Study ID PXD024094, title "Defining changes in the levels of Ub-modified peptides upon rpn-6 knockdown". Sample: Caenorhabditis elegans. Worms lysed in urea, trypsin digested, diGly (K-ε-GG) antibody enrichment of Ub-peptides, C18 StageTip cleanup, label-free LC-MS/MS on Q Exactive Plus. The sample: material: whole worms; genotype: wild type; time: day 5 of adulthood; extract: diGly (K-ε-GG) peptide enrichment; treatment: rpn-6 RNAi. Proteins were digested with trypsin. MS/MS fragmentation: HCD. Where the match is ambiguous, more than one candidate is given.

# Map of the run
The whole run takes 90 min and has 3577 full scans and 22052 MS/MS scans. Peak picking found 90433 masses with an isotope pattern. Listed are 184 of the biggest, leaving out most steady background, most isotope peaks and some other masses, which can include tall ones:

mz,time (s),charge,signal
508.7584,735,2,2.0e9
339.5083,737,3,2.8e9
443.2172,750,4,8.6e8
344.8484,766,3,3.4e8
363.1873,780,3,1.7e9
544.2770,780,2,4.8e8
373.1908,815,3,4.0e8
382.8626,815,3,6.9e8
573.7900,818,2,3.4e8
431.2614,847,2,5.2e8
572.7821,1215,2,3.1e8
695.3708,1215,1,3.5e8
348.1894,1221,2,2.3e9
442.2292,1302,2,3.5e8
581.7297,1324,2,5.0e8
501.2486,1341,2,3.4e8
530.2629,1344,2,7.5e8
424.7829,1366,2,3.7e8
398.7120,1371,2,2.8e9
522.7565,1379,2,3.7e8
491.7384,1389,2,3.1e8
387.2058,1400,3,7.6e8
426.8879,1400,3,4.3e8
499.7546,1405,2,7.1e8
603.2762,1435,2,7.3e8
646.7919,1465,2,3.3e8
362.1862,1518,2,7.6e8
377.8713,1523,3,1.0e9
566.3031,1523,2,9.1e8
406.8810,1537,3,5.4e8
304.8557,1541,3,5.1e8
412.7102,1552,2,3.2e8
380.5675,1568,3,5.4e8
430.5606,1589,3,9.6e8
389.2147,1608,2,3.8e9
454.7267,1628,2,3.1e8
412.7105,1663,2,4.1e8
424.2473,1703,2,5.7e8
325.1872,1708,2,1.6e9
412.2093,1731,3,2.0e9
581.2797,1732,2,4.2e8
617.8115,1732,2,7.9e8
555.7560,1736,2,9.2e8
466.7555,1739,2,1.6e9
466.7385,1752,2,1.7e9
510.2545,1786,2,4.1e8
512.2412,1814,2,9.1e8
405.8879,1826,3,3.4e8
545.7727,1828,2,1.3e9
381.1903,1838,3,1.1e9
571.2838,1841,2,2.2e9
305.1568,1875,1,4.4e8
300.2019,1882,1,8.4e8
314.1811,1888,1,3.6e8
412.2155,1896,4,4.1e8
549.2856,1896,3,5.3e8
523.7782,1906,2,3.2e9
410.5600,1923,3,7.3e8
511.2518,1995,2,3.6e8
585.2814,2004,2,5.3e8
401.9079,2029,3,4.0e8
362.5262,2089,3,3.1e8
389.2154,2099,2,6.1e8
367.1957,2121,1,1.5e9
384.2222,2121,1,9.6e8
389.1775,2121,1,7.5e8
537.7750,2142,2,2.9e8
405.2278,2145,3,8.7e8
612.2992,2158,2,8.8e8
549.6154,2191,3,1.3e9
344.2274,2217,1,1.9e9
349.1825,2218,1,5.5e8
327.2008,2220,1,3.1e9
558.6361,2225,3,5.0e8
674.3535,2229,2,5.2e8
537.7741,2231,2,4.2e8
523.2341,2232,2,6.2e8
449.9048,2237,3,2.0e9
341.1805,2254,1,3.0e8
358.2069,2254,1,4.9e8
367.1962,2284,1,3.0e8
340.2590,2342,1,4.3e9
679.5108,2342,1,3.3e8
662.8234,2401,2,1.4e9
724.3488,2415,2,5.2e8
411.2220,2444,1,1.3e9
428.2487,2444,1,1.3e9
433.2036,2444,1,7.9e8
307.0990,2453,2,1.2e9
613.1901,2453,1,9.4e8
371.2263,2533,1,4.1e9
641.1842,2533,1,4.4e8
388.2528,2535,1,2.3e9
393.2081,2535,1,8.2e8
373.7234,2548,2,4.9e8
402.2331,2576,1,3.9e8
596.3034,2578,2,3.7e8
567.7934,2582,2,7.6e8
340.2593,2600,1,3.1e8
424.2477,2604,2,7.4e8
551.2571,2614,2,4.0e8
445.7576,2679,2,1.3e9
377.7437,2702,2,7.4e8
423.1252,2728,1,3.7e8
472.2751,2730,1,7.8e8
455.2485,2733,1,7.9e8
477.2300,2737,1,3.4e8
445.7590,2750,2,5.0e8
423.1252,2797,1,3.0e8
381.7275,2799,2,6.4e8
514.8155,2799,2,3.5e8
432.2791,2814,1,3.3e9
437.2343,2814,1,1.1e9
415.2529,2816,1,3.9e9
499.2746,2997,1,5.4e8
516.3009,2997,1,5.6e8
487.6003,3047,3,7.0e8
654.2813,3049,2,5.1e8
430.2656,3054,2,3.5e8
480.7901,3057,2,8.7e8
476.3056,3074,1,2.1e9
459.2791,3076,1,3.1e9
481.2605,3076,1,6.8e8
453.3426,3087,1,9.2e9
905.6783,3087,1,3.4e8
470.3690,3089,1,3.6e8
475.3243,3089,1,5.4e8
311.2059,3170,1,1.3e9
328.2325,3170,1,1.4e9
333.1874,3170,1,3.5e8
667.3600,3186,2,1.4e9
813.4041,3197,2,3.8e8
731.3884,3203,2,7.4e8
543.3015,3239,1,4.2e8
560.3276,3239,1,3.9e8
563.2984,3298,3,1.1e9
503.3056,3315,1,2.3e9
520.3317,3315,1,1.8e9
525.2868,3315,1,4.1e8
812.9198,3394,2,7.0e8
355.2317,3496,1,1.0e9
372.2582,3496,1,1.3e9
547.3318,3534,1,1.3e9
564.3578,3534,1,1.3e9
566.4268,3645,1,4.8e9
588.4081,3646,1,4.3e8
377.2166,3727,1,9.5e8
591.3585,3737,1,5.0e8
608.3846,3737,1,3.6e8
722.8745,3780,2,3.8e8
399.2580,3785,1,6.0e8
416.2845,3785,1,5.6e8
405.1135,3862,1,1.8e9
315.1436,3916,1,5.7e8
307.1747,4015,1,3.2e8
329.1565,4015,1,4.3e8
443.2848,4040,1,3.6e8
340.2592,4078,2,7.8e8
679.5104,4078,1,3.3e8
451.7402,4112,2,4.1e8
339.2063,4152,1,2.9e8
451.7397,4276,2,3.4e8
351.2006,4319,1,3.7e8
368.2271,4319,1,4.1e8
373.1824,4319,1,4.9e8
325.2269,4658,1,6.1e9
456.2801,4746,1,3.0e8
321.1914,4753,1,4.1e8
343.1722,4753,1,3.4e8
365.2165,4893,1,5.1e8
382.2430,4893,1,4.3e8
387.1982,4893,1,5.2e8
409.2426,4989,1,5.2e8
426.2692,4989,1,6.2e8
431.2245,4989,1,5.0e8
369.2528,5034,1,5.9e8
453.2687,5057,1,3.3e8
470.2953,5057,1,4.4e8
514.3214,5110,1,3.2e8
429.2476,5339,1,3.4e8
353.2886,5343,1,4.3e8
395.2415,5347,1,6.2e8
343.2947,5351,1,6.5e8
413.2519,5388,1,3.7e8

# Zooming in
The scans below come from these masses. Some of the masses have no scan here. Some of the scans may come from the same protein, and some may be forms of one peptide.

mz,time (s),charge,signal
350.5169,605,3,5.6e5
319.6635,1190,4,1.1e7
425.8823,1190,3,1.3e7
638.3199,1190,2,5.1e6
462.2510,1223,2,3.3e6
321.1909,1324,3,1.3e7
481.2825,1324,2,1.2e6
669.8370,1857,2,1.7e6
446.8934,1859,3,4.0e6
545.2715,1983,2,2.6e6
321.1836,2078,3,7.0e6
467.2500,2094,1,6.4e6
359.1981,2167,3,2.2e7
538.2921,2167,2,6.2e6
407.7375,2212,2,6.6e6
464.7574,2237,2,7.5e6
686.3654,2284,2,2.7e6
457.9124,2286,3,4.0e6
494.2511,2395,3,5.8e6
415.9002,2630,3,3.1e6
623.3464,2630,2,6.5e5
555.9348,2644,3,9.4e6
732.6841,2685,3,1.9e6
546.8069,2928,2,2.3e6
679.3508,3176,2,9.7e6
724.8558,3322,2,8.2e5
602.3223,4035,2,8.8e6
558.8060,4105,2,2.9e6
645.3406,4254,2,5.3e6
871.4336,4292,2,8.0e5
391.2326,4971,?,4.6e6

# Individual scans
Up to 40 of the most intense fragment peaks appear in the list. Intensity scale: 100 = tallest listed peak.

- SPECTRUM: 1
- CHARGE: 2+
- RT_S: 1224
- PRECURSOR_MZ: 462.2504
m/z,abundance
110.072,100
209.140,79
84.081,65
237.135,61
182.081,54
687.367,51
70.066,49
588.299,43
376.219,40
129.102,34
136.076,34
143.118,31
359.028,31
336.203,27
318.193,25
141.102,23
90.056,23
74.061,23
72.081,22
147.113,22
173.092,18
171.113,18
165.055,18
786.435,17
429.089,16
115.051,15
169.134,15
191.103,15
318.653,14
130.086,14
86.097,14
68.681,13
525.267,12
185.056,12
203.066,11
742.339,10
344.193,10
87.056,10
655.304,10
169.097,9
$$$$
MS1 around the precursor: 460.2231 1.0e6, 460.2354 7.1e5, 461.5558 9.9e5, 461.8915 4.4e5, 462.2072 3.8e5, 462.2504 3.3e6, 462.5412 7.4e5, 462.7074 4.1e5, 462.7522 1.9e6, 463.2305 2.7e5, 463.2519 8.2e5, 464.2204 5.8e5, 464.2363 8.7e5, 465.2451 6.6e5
First choice: HVVPDTGAK
Estimated probability: 0.99
Protein: Inorganic pyrophosphatase 1 (pyp-1, Q18680)
Assigned peaks: Imm-P 70.066; Imm-V 72.081; Imm-T 74.061; Imm-K-17 84.081; Imm-H 110.072; y1-18 129.102; y1-17 130.086; y1 147.113; a2 209.140; b2 237.135; b3-18 318.193; b3 336.203; y4 376.219; y6 588.299; y7 687.367; y8 786.435

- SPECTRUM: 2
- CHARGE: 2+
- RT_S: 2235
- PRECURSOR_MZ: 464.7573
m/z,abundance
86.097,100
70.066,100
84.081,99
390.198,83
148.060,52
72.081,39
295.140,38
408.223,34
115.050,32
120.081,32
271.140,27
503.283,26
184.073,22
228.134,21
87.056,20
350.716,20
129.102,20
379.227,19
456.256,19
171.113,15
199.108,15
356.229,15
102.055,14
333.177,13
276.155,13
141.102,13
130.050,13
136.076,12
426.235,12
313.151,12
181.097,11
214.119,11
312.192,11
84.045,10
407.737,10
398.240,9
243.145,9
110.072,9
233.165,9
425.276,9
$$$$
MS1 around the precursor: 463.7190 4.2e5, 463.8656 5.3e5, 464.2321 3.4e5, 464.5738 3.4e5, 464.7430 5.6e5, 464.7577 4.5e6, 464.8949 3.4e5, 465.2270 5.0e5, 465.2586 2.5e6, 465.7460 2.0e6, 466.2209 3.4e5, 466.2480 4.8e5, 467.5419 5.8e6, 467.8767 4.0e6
First choice: GGPTIIK[GG]E
Estimated probability: 0.99
Protein: FIP (Fungus-Induced Protein) Related (fipr-21, Q20277)
Assigned peaks: Imm-P 70.066; Imm-E-18 84.045; Imm-L/I 86.097; a2 87.056; Imm-E 102.055; b2 115.050; y1-18 130.050; y1 148.060; int PT-28 171.113; int PT-18 181.097; int PT 199.108; b4-18 295.140; int PTI 312.192; b4 313.151; int IK[GG] 356.229; y2 390.198; a5 398.240; y6(2+) 407.737; b5-18 408.223; int PTII 425.276; b5 426.235; y3 503.283

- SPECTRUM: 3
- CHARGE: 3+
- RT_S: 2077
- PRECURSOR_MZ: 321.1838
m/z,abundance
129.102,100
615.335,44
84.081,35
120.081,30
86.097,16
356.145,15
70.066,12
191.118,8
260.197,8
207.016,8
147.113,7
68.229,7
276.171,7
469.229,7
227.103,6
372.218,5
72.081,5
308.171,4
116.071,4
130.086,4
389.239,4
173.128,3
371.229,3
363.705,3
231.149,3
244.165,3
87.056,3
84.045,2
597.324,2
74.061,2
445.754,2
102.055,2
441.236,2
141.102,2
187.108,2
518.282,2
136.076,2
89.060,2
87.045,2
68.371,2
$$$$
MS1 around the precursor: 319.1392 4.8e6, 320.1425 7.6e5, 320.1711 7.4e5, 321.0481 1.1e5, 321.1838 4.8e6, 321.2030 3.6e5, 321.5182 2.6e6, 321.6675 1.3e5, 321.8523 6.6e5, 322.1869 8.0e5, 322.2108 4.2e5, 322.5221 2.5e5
First choice: AFKPEELK
Estimated probability: 0.99
Protein: Stress-induced protein 1 (sip-1, Q20363)
Assigned peaks: Imm-P 70.066; y1(2+) 74.061; Imm-E-18 84.045; Imm-K-17 84.081; Imm-L/I 86.097; Imm-E 102.055; Imm-F 120.081; y1-18 129.102; y1-17 130.086; y1 147.113; a2 191.118; int PE 227.103; y2 260.197; int FK 276.171; y5(2+) 308.171; int PEE 356.145; y6-17(2+) 363.705; y3-18 371.229; y6(2+) 372.218; y3 389.239; y7(2+) 445.754; int PEEL 469.229; y4 518.282; y5-18 597.324; y5 615.335

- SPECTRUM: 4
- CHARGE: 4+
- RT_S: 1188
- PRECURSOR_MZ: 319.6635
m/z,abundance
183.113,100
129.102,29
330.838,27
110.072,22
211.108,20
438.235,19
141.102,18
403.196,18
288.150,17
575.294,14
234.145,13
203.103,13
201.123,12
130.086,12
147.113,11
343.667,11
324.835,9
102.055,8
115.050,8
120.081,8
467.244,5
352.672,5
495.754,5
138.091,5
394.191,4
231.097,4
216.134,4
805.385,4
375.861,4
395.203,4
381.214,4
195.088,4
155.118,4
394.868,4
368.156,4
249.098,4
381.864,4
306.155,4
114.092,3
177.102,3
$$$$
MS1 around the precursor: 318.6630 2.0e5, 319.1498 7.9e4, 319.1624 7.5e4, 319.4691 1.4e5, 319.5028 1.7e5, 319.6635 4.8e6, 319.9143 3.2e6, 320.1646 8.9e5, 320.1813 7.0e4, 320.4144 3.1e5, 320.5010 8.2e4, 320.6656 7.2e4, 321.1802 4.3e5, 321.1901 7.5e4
First choice: EVK[GG]TEHGFSK
Estimated probability: 0.99
Protein: Stress-induced protein 1 (sip-1, Q20363)
Assigned peaks: a1 102.055; Imm-H 110.072; Imm-F 120.081; y1-18 129.102; y1-17 130.086; y1 147.113; int HG 195.088; a2 201.123; int TE-28 203.103; b2-18 211.108; y2-18 216.134; int TE 231.097; y2 234.145; y5(2+) 288.150; y6-18(2+) 343.667; y6(2+) 352.672; int TEH 368.156; y3 381.214; y7-18(2+) 394.191; y7(2+) 403.196; y4 438.235; y5 575.294; y7 805.385

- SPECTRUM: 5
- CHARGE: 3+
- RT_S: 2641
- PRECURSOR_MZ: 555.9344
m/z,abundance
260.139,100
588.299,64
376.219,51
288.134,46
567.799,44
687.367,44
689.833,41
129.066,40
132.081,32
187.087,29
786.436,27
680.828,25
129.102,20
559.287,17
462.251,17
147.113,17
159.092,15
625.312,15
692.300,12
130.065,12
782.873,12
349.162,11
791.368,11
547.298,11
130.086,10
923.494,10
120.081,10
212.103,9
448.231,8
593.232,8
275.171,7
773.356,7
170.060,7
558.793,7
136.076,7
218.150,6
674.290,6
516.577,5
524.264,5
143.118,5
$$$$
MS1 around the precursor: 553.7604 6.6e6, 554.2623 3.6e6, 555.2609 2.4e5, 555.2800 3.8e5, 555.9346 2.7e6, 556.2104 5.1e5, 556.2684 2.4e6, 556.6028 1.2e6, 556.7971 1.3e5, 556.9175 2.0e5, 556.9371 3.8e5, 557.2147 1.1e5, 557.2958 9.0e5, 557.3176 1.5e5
Compared with scan 1, this peptide measures about 742.30 Da heavier. The peaks in common include scan 1's y1, y4, y6, y7 and y8.
First choice: TWEDPNHVVPDTGAK
Estimated probability: 0.99
Protein: Inorganic pyrophosphatase 1 (pyp-1, Q18680)
Assigned peaks: int GA 129.066; y1-18 129.102; y1-17 130.086; y1 147.113; Imm-W 159.092; int PN 212.103; y2 218.150; a2 260.139; y3 275.171; b2 288.134; int PNH 349.162; y4 376.219; int PNHV 448.231; y9(2+) 462.251; int PNHVV 547.298; y11-18(2+) 558.793; y11-17(2+) 559.287; y11(2+) 567.799; y6 588.299; y12(2+) 625.312; y13-18(2+) 680.828; y7 687.367; y13(2+) 689.833; y14(2+) 782.873; y8 786.436; y9 923.494

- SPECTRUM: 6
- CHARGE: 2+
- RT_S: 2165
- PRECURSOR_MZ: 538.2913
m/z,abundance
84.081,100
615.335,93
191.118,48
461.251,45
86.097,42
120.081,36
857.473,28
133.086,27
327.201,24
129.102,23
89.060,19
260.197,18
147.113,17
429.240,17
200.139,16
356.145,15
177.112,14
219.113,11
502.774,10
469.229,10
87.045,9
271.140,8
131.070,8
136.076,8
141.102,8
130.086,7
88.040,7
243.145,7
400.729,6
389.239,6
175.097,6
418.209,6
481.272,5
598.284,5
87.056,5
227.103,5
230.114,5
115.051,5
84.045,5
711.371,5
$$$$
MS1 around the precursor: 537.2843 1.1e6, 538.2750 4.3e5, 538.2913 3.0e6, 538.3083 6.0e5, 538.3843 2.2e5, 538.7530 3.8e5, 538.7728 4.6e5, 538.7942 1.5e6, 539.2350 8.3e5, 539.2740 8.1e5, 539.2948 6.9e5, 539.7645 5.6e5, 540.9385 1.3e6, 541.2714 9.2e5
Against scan 3, this peptide measures about 114.04 Da heavier. Shared peaks include that scan's y1, y2, y3 and y5. Moved by the same mass, divided by the ion's charge: scan 3's y6(2+) to 429.240, y7(2+) to 502.774.
First choice: AFK[GG]PEELK
Estimated probability: 0.99
Protein: Stress-induced protein 1 (sip-1, Q20363)
Assigned peaks: Imm-E-18 84.045; Imm-K-17 84.081; Imm-L/I 86.097; Imm-F 120.081; y1-18 129.102; y1-17 130.086; y1 147.113; a2 191.118; b2 219.113; int PE 227.103; y2 260.197; b4-17(2+) 271.140; int PEE 356.145; y3 389.239; y6(2+) 429.240; b3 461.251; int PEEL 469.229; y7(2+) 502.774; int K[GG]PEE 598.284; y5 615.335; y6 857.473

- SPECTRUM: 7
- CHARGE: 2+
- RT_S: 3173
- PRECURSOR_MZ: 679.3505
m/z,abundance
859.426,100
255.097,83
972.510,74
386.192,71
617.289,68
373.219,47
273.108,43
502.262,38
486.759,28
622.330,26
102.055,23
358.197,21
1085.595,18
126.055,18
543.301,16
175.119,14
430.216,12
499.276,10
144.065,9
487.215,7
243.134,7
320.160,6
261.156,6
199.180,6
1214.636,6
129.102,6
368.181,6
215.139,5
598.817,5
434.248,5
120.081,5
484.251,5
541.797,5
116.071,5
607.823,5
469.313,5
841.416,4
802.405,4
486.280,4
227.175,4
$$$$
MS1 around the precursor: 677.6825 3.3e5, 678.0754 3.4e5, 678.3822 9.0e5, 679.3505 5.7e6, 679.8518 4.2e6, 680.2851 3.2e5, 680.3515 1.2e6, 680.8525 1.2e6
First choice: [Acetyl]-TELLK[GG]DEPTR
Estimated probability: 0.99
Protein: Uncharacterized protein (C15A11.7, Q93211)
Assigned peaks: Imm-E 102.055; a1 116.071; b1 144.065; y1 175.119; int LL-28 199.180; int EL-28 215.139; int LL 227.175; int EL 243.134; b2-18 255.097; b2 273.108; a3 358.197; b3-18 368.181; y3 373.219; b3 386.192; y6(2+) 430.216; int LLK[GG] 469.313; y4-18 484.251; y7(2+) 486.759; int K[GG]DE 487.215; b4 499.276; y4 502.262; y8(2+) 543.301; y9-18(2+) 598.817; y9(2+) 607.823; y5 617.289; y6-18 841.416; y6 859.426; y7 972.510; y8 1085.595; y9 1214.636

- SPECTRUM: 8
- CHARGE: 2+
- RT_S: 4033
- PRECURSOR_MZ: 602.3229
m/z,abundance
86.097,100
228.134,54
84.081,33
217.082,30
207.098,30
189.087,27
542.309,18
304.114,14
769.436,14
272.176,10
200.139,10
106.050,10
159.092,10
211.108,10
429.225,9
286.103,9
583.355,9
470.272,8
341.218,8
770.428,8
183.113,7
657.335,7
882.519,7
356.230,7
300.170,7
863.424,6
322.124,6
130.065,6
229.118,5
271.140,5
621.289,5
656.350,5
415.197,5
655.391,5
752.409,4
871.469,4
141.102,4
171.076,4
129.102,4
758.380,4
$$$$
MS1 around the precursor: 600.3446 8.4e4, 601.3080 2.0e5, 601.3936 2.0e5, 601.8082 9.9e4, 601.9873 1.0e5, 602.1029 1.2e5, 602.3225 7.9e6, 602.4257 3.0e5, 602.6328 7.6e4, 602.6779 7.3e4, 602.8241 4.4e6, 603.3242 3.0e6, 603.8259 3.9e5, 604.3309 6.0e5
First choice: INLK[GG]WIDTS
Estimated probability: 0.99
Protein: Large ribosomal subunit protein uL3 (rpl-3, P50880)
Assigned peaks: Imm-L/I 86.097; y1 106.050; Imm-W 159.092; y2-18 189.087; a2 200.139; y2 207.098; b2-17 211.108; int DT 217.082; b2 228.134; int ID 229.118; int WI-28 272.176; int WI 300.170; y3-18 304.114; y3 322.124; b3 341.218; int LK[GG] 356.230; int WID 415.197; int K[GG]W 429.225; int NLK[GG] 470.272; int LK[GG]W 542.309; b4 583.355; y5 621.289; int LK[GG]WI 655.391; int NLK[GG]W 656.350; int K[GG]WID 657.335; b5-17 752.409; b5 769.436; y6 863.424; b6 882.519

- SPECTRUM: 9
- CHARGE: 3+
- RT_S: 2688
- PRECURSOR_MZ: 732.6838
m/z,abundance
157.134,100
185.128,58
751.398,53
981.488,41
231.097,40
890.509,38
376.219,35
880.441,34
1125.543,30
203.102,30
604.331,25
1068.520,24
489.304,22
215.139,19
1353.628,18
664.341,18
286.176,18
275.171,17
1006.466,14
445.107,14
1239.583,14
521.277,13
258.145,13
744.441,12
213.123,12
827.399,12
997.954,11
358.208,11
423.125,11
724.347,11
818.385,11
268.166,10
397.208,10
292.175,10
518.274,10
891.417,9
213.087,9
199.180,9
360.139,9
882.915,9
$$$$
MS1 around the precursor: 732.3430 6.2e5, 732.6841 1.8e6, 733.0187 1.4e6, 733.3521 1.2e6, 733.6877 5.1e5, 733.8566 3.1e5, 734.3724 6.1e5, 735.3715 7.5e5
First choice: ALTEEGK[GG]NNGSTEFDLTQK
Estimated probability: 0.99
Protein: Large ribosomal subunit protein uL3 (rpl-3, P50880)
Assigned peaks: a2 157.134; b2 185.128; int TE-28 203.102; int TE-18 213.087; int LT 215.139; int TE 231.097; y2-17 258.145; b3-18 268.166; y2 275.171; b3 286.176; y3-18 358.208; int TEE 360.139; y3 376.219; b4-18 397.208; y4 489.304; y5 604.331; y6 751.398; y14-17(2+) 818.385; y7 880.441; y15(2+) 891.417; y8 981.488; y17-17(2+) 997.954; y17(2+) 1006.466; y9 1068.520; y10 1125.543; y11 1239.583; y12 1353.628

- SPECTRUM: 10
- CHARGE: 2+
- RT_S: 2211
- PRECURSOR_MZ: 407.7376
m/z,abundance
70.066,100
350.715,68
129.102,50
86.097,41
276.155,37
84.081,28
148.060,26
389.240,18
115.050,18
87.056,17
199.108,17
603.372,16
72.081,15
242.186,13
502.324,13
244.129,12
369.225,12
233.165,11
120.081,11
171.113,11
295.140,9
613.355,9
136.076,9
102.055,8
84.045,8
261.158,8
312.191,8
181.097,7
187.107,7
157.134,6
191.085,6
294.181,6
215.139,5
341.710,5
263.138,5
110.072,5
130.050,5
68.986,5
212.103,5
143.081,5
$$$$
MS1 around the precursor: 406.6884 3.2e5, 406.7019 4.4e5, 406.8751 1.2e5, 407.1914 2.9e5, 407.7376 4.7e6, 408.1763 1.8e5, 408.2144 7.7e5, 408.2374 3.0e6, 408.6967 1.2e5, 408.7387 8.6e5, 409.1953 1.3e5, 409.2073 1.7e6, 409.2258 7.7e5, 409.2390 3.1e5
Against scan 2, the neutral mass is about 114.04 Da lighter. The peaks in common include scan 2's b2 and y1. Shifted by that mass, divided by the ion's charge: that scan's y2 to 276.155, y3 to 389.240, y6(2+) to 350.715.
First choice: GGPTIIKE
Estimated probability: 0.99
Protein: FIP (Fungus-Induced Protein) Related (fipr-21, Q20277)
Assigned peaks: Imm-P 70.066; Imm-E-18 84.045; Imm-K-17 84.081; Imm-L/I 86.097; a2 87.056; Imm-E 102.055; b2 115.050; y1-18 130.050; y1 148.060; int PT-28 171.113; int PT-18 181.097; int PT 199.108; b3 212.103; int TI 215.139; int IK 242.186; y2 276.155; int PTI-18 294.181; b4-18 295.140; int PTI 312.191; y6-18(2+) 341.710; y6(2+) 350.715; y3 389.240; y4 502.324; y5 603.372

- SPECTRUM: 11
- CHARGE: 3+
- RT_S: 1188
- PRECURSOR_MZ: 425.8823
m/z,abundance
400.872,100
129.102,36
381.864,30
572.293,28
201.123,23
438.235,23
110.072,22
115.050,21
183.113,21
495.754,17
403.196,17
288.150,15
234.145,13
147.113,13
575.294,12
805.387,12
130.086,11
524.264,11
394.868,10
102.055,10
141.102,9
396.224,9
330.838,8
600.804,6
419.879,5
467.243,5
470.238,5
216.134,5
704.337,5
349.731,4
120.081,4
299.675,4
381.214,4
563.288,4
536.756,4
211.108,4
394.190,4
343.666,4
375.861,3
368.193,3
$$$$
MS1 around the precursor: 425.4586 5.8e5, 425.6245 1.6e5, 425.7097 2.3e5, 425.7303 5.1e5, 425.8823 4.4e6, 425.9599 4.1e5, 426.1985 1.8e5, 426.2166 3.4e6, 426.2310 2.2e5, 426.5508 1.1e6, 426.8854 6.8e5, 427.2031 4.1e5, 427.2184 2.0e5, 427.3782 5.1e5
Same neutral mass as scan 4, in a different charge state and at about the same time. Shared peaks include scan 4's y1, y2, y3, y4, y5, y5(2+), y7 and y7(2+).
First choice: EVK[GG]TEHGFSK
Estimated probability: 0.99
Protein: Stress-induced protein 1 (sip-1, Q20363)
Assigned peaks: a1 102.055; Imm-H 110.072; Imm-F 120.081; y1-18 129.102; y1-17 130.086; y1 147.113; a2 201.123; b2-18 211.108; y2-18 216.134; y2 234.145; y5(2+) 288.150; y6-18(2+) 343.666; y3 381.214; y7-18(2+) 394.190; y7(2+) 403.196; p-18(3+) 419.879; y4 438.235; y8(2+) 524.264; y5 575.294; y6 704.337; y7 805.387

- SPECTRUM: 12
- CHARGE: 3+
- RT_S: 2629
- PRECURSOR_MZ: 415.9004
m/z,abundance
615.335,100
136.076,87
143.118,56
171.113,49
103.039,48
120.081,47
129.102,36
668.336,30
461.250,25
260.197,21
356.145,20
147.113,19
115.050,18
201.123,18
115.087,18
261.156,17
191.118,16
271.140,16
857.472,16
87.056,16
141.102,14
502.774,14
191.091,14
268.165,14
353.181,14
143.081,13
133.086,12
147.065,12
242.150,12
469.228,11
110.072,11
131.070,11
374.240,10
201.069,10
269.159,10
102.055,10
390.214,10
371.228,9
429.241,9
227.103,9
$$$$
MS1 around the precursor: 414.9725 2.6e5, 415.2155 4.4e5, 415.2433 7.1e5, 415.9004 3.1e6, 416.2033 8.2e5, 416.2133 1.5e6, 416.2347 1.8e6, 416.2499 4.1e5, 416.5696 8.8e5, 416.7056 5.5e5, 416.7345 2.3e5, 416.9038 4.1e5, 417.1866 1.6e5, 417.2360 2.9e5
Relative to scan 6, the neutral mass is about 170.11 Da heavier. Shared peaks include that scan's y1, y2, y5, y6, y6(2+) and y7(2+).
First choice: VAAFK[GG]PEELK
Estimated probability: 0.99
Protein: Stress-induced protein 1 (sip-1, Q20363)
Assigned peaks: Imm-E 102.055; Imm-F 120.081; y1-18 129.102; a2 143.118; y1 147.113; b2 171.113; b3 242.150; y2 260.197; int PEE 356.145; y3-18 371.228; y6(2+) 429.241; int AFK[GG] 461.250; int PEEL 469.228; y7(2+) 502.774; y5 615.335; y6 857.472

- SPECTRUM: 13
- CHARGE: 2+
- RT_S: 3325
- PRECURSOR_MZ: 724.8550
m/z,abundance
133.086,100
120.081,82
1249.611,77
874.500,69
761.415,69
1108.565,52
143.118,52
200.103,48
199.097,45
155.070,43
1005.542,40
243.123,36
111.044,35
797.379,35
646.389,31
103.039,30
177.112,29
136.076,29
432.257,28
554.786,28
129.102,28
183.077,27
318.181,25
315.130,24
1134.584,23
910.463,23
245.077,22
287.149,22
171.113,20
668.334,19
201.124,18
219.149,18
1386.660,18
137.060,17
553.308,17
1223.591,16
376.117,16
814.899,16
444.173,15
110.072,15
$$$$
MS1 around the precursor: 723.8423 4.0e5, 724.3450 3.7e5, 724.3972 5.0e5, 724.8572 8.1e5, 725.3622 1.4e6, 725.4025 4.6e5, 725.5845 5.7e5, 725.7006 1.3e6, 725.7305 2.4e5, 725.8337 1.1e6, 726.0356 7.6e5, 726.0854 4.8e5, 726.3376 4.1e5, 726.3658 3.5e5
First choice: AQDEMIDTIGVTR
Estimated probability: 0.99
Protein: Large ribosomal subunit protein uL3 (rpl-3, P50880)
Assigned peaks: b2-17 183.077; b2 200.103; b3 315.130; int DEM 376.117; y4 432.257; b4 444.173; y6 646.389; y7 761.415; y8 874.500; y9 1005.542; y10 1134.584; y11 1249.611

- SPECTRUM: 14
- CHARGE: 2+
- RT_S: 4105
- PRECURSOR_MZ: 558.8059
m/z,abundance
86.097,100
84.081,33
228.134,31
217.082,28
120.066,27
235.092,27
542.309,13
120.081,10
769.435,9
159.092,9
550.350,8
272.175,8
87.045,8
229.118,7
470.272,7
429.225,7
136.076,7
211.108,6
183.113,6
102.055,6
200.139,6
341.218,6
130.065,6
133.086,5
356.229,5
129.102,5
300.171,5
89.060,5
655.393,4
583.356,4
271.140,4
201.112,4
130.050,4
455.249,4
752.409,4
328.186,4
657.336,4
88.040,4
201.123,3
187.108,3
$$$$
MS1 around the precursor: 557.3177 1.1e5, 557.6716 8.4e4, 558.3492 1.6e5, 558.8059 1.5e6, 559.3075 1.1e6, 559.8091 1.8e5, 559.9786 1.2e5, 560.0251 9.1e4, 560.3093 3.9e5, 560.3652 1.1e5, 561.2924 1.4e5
Against scan 8, the neutral mass is about 87.03 Da lighter. Recurring here: that scan's b2, b3, b4 and b5. Shifted by that mass: scan 8's y2 to 120.066 (y1 here), y3 to 235.092 (y2 here).
First choice: INLK[GG]WIDT
Estimated probability: 0.99
Protein: Large ribosomal subunit protein uL3 (rpl-3, P50880)
Assigned peaks: Imm-L/I 86.097; Imm-D 88.040; y1-18 102.055; y1 120.066; Imm-W 159.092; a2 200.139; int ID-28 201.123; b2-17 211.108; y2-18 217.082; b2 228.134; int ID 229.118; y2 235.092; int WI-28 272.175; int WI 300.171; b3 341.218; int LK[GG] 356.229; int K[GG]W 429.225; int NLK[GG] 470.272; int LK[GG]W 542.309; b4 583.356; int LK[GG]WI 655.393; int K[GG]WID 657.336; b5-17 752.409; b5 769.435

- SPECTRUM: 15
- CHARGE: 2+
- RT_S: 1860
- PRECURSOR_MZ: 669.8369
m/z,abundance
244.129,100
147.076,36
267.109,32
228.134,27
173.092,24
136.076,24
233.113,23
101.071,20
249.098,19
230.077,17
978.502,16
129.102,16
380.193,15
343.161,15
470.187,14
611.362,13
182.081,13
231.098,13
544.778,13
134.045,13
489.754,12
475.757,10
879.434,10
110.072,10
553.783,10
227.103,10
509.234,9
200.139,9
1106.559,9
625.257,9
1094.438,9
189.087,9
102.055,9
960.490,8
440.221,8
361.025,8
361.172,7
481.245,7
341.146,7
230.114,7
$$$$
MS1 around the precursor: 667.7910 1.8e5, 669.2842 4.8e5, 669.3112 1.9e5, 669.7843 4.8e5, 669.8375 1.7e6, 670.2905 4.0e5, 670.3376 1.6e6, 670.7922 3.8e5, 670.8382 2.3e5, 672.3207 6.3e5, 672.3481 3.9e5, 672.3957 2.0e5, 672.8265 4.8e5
First choice: EHLEK[GG]QVQVD
Estimated probability: 0.99
Protein: Large ribosomal subunit protein uL3 (rpl-3, P50880)
Assigned peaks: Imm-Q 101.071; a1 102.055; Imm-H 110.072; y1 134.045; y2 233.113; b2-18 249.098; b2 267.109; y3-18 343.161; y3 361.172; b3 380.193; b6(2+) 440.221; b7-17(2+) 481.245; b7(2+) 489.754; b4 509.234; b8-18(2+) 544.778; b8(2+) 553.783; b6 879.434; b7-18 960.490; b7 978.502; b8 1106.559

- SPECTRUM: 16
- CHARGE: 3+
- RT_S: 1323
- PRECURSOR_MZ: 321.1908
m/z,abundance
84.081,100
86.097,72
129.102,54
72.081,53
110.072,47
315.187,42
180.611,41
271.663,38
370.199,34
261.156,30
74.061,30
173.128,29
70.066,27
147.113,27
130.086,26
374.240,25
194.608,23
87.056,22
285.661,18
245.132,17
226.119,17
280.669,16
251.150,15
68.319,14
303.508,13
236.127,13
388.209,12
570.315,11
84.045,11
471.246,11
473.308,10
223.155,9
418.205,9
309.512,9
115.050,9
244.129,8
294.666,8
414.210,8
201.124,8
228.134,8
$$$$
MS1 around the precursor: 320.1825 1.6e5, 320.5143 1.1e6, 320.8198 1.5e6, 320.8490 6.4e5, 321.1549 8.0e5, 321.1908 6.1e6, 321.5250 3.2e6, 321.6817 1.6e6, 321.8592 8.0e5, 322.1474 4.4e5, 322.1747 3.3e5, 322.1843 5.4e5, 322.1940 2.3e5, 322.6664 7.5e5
First choice: HIHTVINK
Estimated probability: 0.99
Protein: Stress-induced protein 1 (sip-1, Q20363)
Assigned peaks: Imm-V 72.081; y1(2+) 74.061; Imm-K-17 84.081; Imm-L/I 86.097; Imm-N 87.056; Imm-H 110.072; y1-18 129.102; y1-17 130.086; y1 147.113; int TV-28 173.128; b3(2+) 194.608; int TV 201.124; a2 223.155; int IN 228.134; b4-18(2+) 236.127; y2-17 244.129; b4(2+) 245.132; b2 251.150; y2 261.156; b5-18(2+) 285.661; b5(2+) 294.666; p-18(3+) 315.187; b3-18 370.199; y3 374.240; b3 388.209; b4-18 471.246; y4 473.308; b5-18 570.315

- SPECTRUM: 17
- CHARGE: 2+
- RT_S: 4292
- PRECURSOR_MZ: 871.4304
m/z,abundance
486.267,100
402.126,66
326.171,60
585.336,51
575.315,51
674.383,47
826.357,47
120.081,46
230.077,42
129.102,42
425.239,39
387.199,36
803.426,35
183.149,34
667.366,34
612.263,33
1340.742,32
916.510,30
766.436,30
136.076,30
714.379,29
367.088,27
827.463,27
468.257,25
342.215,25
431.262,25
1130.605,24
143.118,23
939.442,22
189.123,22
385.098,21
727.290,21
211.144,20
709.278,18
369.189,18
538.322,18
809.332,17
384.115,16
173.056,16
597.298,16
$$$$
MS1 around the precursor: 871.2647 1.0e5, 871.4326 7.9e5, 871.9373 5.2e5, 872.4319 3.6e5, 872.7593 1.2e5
First choice: GDNDPIDVIEVGSK[GG]VA
Estimated probability: 0.99
Protein: Inorganic pyrophosphatase 1 (pyp-1, Q18680)
Assigned peaks: b2 173.056; int PI-28 183.149; y2 189.123; int PI 211.144; int DN 230.077; int DPI 326.171; int K[GG]V 342.215; int GSK[GG]-18 369.189; b4-18 384.115; b4-17 385.098; int GSK[GG] 387.199; b4 402.126; int PIDV 425.239; y3 431.262; int VGSK[GG] 486.267; int PIDVI 538.322; y5 575.315; b6 612.263; int PIDVIE 667.366; y6 674.383; b7-18 709.278; b7 727.290; y7 803.426; b8-17 809.332; b8 826.357; y8 916.510; b9 939.442; y10 1130.605; y12 1340.742

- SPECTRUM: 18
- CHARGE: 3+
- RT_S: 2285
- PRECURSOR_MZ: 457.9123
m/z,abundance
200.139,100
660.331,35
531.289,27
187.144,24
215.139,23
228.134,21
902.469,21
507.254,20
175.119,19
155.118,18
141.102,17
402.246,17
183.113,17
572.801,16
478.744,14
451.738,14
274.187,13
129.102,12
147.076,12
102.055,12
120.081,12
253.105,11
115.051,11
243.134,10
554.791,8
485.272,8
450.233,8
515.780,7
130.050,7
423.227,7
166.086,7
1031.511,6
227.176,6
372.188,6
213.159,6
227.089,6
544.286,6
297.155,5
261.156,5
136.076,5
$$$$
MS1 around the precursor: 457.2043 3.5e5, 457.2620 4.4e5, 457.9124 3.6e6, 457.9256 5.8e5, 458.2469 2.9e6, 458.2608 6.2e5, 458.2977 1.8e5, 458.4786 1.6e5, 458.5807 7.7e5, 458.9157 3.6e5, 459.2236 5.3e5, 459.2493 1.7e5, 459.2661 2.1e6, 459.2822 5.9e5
First choice: NILEK[GG]EEQVR
Estimated probability: 0.99
Protein: TPR_MLP1_2 domain-containing protein (npp-21, Q5WRT9)
Assigned peaks: Imm-E 102.055; y1 175.119; a2 200.139; int LE-28 215.139; int IL 227.176; b2 228.134; int LE 243.134; y2 274.187; int EK[GG] 372.188; y3 402.246; y6(2+) 451.738; int LEK[GG] 485.272; y7-18(2+) 507.254; y4 531.289; y8(2+) 572.801; y5 660.331; y6 902.469; y7 1031.511

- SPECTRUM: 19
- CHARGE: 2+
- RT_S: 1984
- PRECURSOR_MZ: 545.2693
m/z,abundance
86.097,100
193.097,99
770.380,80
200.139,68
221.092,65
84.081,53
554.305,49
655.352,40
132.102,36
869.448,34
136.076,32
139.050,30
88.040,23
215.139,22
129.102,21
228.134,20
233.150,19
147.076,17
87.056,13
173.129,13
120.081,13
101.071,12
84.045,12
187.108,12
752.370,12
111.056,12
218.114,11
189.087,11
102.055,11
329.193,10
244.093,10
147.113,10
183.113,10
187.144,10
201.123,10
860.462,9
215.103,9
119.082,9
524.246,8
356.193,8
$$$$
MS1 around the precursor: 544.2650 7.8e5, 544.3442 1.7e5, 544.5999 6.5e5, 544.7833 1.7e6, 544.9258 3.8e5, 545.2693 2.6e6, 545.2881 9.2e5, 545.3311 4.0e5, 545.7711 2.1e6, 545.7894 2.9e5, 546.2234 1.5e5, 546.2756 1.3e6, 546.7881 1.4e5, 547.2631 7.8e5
First choice: GYVDTPQGPR
Estimated probability: 0.99
Protein: Large ribosomal subunit protein uL3 (rpl-3, P50880)
Assigned peaks: Imm-Q-17 84.045; Imm-D 88.040; Imm-Q 101.071; Imm-Y 136.076; int VD-28 187.108; a2 193.097; int VD 215.103; b2 221.092; y3 329.193; y5 554.305; y6 655.352; y7-18 752.370; y7 770.380; y8 869.448

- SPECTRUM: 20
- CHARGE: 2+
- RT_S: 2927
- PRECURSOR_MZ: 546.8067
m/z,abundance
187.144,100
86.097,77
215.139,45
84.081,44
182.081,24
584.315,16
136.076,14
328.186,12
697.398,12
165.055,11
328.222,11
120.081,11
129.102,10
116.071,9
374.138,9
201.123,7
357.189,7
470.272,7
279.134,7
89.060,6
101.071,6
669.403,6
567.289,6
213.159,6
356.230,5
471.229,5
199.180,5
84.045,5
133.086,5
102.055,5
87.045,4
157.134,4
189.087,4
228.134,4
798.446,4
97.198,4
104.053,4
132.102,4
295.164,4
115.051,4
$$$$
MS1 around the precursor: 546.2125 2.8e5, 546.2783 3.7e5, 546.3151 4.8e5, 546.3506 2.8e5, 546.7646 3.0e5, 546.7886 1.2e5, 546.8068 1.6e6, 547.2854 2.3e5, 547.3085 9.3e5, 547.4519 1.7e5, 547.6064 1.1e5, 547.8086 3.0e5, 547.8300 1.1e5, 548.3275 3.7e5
First choice: TIINNK[GG]IY
Estimated probability: 0.95
Protein: Large ribosomal subunit protein uL3 (rpl-3, P50880)
Assigned peaks: Imm-L/I 86.097; Imm-Y 136.076; y1 182.081; a2 187.144; b2 215.139; int IN 228.134; y2 295.164; b3 328.222; int K[GG]I 356.230; int NK[GG] 357.189; int NK[GG]I 470.272; int NNK[GG] 471.229; int INNK[GG] 584.315; b6 798.446

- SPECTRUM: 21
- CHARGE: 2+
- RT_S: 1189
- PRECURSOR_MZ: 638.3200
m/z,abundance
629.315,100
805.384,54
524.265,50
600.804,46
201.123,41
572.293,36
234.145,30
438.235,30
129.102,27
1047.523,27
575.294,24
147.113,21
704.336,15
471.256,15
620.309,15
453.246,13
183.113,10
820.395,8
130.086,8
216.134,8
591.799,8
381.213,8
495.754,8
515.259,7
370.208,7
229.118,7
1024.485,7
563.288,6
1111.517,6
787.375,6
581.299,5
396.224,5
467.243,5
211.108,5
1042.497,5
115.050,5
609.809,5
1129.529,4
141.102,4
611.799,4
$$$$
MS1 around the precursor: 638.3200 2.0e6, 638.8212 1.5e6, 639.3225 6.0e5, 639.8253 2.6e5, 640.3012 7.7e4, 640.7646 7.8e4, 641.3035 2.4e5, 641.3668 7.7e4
Same neutral mass as scan 11, at another charge and at about the same time. The peaks in common include scan 11's y1, y2, y3, y4, y5, y6, y7 and y8(2+).
First choice: EVK[GG]TEHGFSK
Estimated probability: 0.99
Protein: Stress-induced protein 1 (sip-1, Q20363)
Assigned peaks: y1-18 129.102; y1-17 130.086; y1 147.113; a2 201.123; b2-18 211.108; y2-18 216.134; b2 229.118; y2 234.145; y3 381.213; y4 438.235; b3-18 453.246; b3 471.256; y8-18(2+) 515.259; y8(2+) 524.265; y5 575.294; p-18(2+) 629.315; y6 704.336; y7-18 787.375; y7 805.384; b6-18 820.395; b8-18 1024.485; b8 1042.497; y8 1047.523; b9-18 1111.517; b9 1129.529

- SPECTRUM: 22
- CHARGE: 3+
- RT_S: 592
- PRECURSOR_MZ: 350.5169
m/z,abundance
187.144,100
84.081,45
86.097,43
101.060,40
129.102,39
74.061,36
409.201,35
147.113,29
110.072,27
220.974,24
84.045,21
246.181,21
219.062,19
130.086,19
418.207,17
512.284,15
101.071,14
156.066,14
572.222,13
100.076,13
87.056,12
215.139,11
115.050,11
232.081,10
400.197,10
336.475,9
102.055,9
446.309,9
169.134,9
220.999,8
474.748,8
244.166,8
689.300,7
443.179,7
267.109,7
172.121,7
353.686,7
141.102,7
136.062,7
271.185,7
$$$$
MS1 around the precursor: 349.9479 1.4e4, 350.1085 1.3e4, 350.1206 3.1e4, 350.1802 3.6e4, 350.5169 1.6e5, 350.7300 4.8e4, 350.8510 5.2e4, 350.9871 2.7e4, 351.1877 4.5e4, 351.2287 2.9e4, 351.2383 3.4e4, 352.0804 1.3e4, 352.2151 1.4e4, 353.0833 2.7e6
First choice: TIEGHHEVK
Estimated probability: 0.99
Protein: Stress-induced protein 1 (sip-1, Q20363)
Assigned peaks: y1(2+) 74.061; Imm-E-18 84.045; Imm-K-17 84.081; Imm-L/I 86.097; Imm-E 102.055; Imm-H 110.072; y1-18 129.102; y1-17 130.086; y1 147.113; a2 187.144; b2 215.139; y2 246.181; int HE 267.109; y6(2+) 353.686; y7-18(2+) 409.201; y7(2+) 418.207; y8(2+) 474.748; y4 512.284

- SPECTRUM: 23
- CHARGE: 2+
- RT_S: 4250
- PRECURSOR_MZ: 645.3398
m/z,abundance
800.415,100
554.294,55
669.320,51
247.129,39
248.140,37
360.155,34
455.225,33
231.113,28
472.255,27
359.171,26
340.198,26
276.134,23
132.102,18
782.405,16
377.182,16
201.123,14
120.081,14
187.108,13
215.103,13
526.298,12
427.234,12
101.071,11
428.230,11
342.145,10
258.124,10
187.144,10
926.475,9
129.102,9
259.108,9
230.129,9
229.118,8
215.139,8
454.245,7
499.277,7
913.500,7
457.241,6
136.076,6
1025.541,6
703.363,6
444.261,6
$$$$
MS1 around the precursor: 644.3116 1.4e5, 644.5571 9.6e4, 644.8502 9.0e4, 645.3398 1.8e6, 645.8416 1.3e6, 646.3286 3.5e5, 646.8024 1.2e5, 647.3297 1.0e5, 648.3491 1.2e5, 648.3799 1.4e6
First choice: QFTLPK[GG]DVDL
Estimated probability: 0.99
Protein: Stress-induced protein 1 (sip-1, Q20363)
Assigned peaks: a1 101.071; Imm-F 120.081; y1 132.102; int DV-28 187.108; int TL-28 187.144; int DV 215.103; int TL 215.139; y2-18 229.118; y2 247.129; a2 248.140; b2-18 258.124; b2-17 259.108; b2 276.134; int PK[GG] 340.198; b3-18 359.171; b3-17 360.155; b3 377.182; int PK[GG]D 455.225; int K[GG]DV 457.241; b4-18 472.255; int PK[GG]DV 554.294; int PK[GG]DVD 669.320; y5 703.363; y6-18 782.405; y6 800.415; y7 913.500; b7-18 926.475; b8-18 1025.541

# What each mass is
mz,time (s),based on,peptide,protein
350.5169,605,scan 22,TIEGHHEVK,sip-1
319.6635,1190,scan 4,EVK[GG]TEHGFSK,sip-1
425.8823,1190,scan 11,EVK[GG]TEHGFSK,sip-1
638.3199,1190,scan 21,EVK[GG]TEHGFSK,sip-1
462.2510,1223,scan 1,HVVPDTGAK,pyp-1
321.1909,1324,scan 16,HIHTVINK,sip-1
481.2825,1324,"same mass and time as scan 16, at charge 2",HIHTVINK,sip-1
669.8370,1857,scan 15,EHLEK[GG]QVQVD,rpl-3
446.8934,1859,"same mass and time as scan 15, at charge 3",EHLEK[GG]QVQVD,rpl-3
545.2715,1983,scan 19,GYVDTPQGPR,rpl-3
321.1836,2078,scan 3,AFKPEELK,sip-1
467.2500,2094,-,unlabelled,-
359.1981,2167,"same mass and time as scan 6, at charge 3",AFK[GG]PEELK,sip-1
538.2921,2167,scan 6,AFK[GG]PEELK,sip-1
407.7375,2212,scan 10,GGPTIIKE,fipr-21
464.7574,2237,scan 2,GGPTIIK[GG]E,fipr-21
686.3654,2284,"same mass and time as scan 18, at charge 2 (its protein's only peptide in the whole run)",NILEK[GG]EEQVR,npp-21 (rests on one peptide)
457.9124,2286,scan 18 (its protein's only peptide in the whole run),NILEK[GG]EEQVR,npp-21 (rests on one peptide)
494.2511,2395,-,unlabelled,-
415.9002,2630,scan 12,VAAFK[GG]PEELK,sip-1
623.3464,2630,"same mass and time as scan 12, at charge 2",VAAFK[GG]PEELK,sip-1
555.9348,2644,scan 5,TWEDPNHVVPDTGAK,pyp-1
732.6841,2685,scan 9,ALTEEGK[GG]NNGSTEFDLTQK,rpl-3
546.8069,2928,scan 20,TIINNK[GG]IY,rpl-3
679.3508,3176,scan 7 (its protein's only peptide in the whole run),[Acetyl]-TELLK[GG]DEPTR,C15A11.7 (rests on one peptide)
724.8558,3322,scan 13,AQDEMIDTIGVTR,rpl-3
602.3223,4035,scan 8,INLK[GG]WIDTS,rpl-3
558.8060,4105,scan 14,INLK[GG]WIDT,rpl-3
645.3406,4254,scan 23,QFTLPK[GG]DVDL,sip-1
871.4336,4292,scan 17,GDNDPIDVIEVGSK[GG]VA,pyp-1
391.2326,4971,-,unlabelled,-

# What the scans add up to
- Scans 1, 5 and 17: 3 peptides of Inorganic pyrophosphatase 1 (pyp-1, Q18680). These scans cover residues 243-273 of its 427 residues.
- Scans 3, 4, 6, 11, 12, 16, 21, 22 and 23: 6 peptides of Stress-induced protein 1 (sip-1, Q20363). These scans cover residues 59-68, 77-92, 98-107 and 109-116 of its 159 residues.
- Scans 8, 9, 13, 14, 15, 19 and 20: 7 peptides of Large ribosomal subunit protein uL3 (rpl-3, P50880). These scans cover residues 91-100, 199-208, 212-224, 278-285, 291-309 and 360-368 of its 401 residues.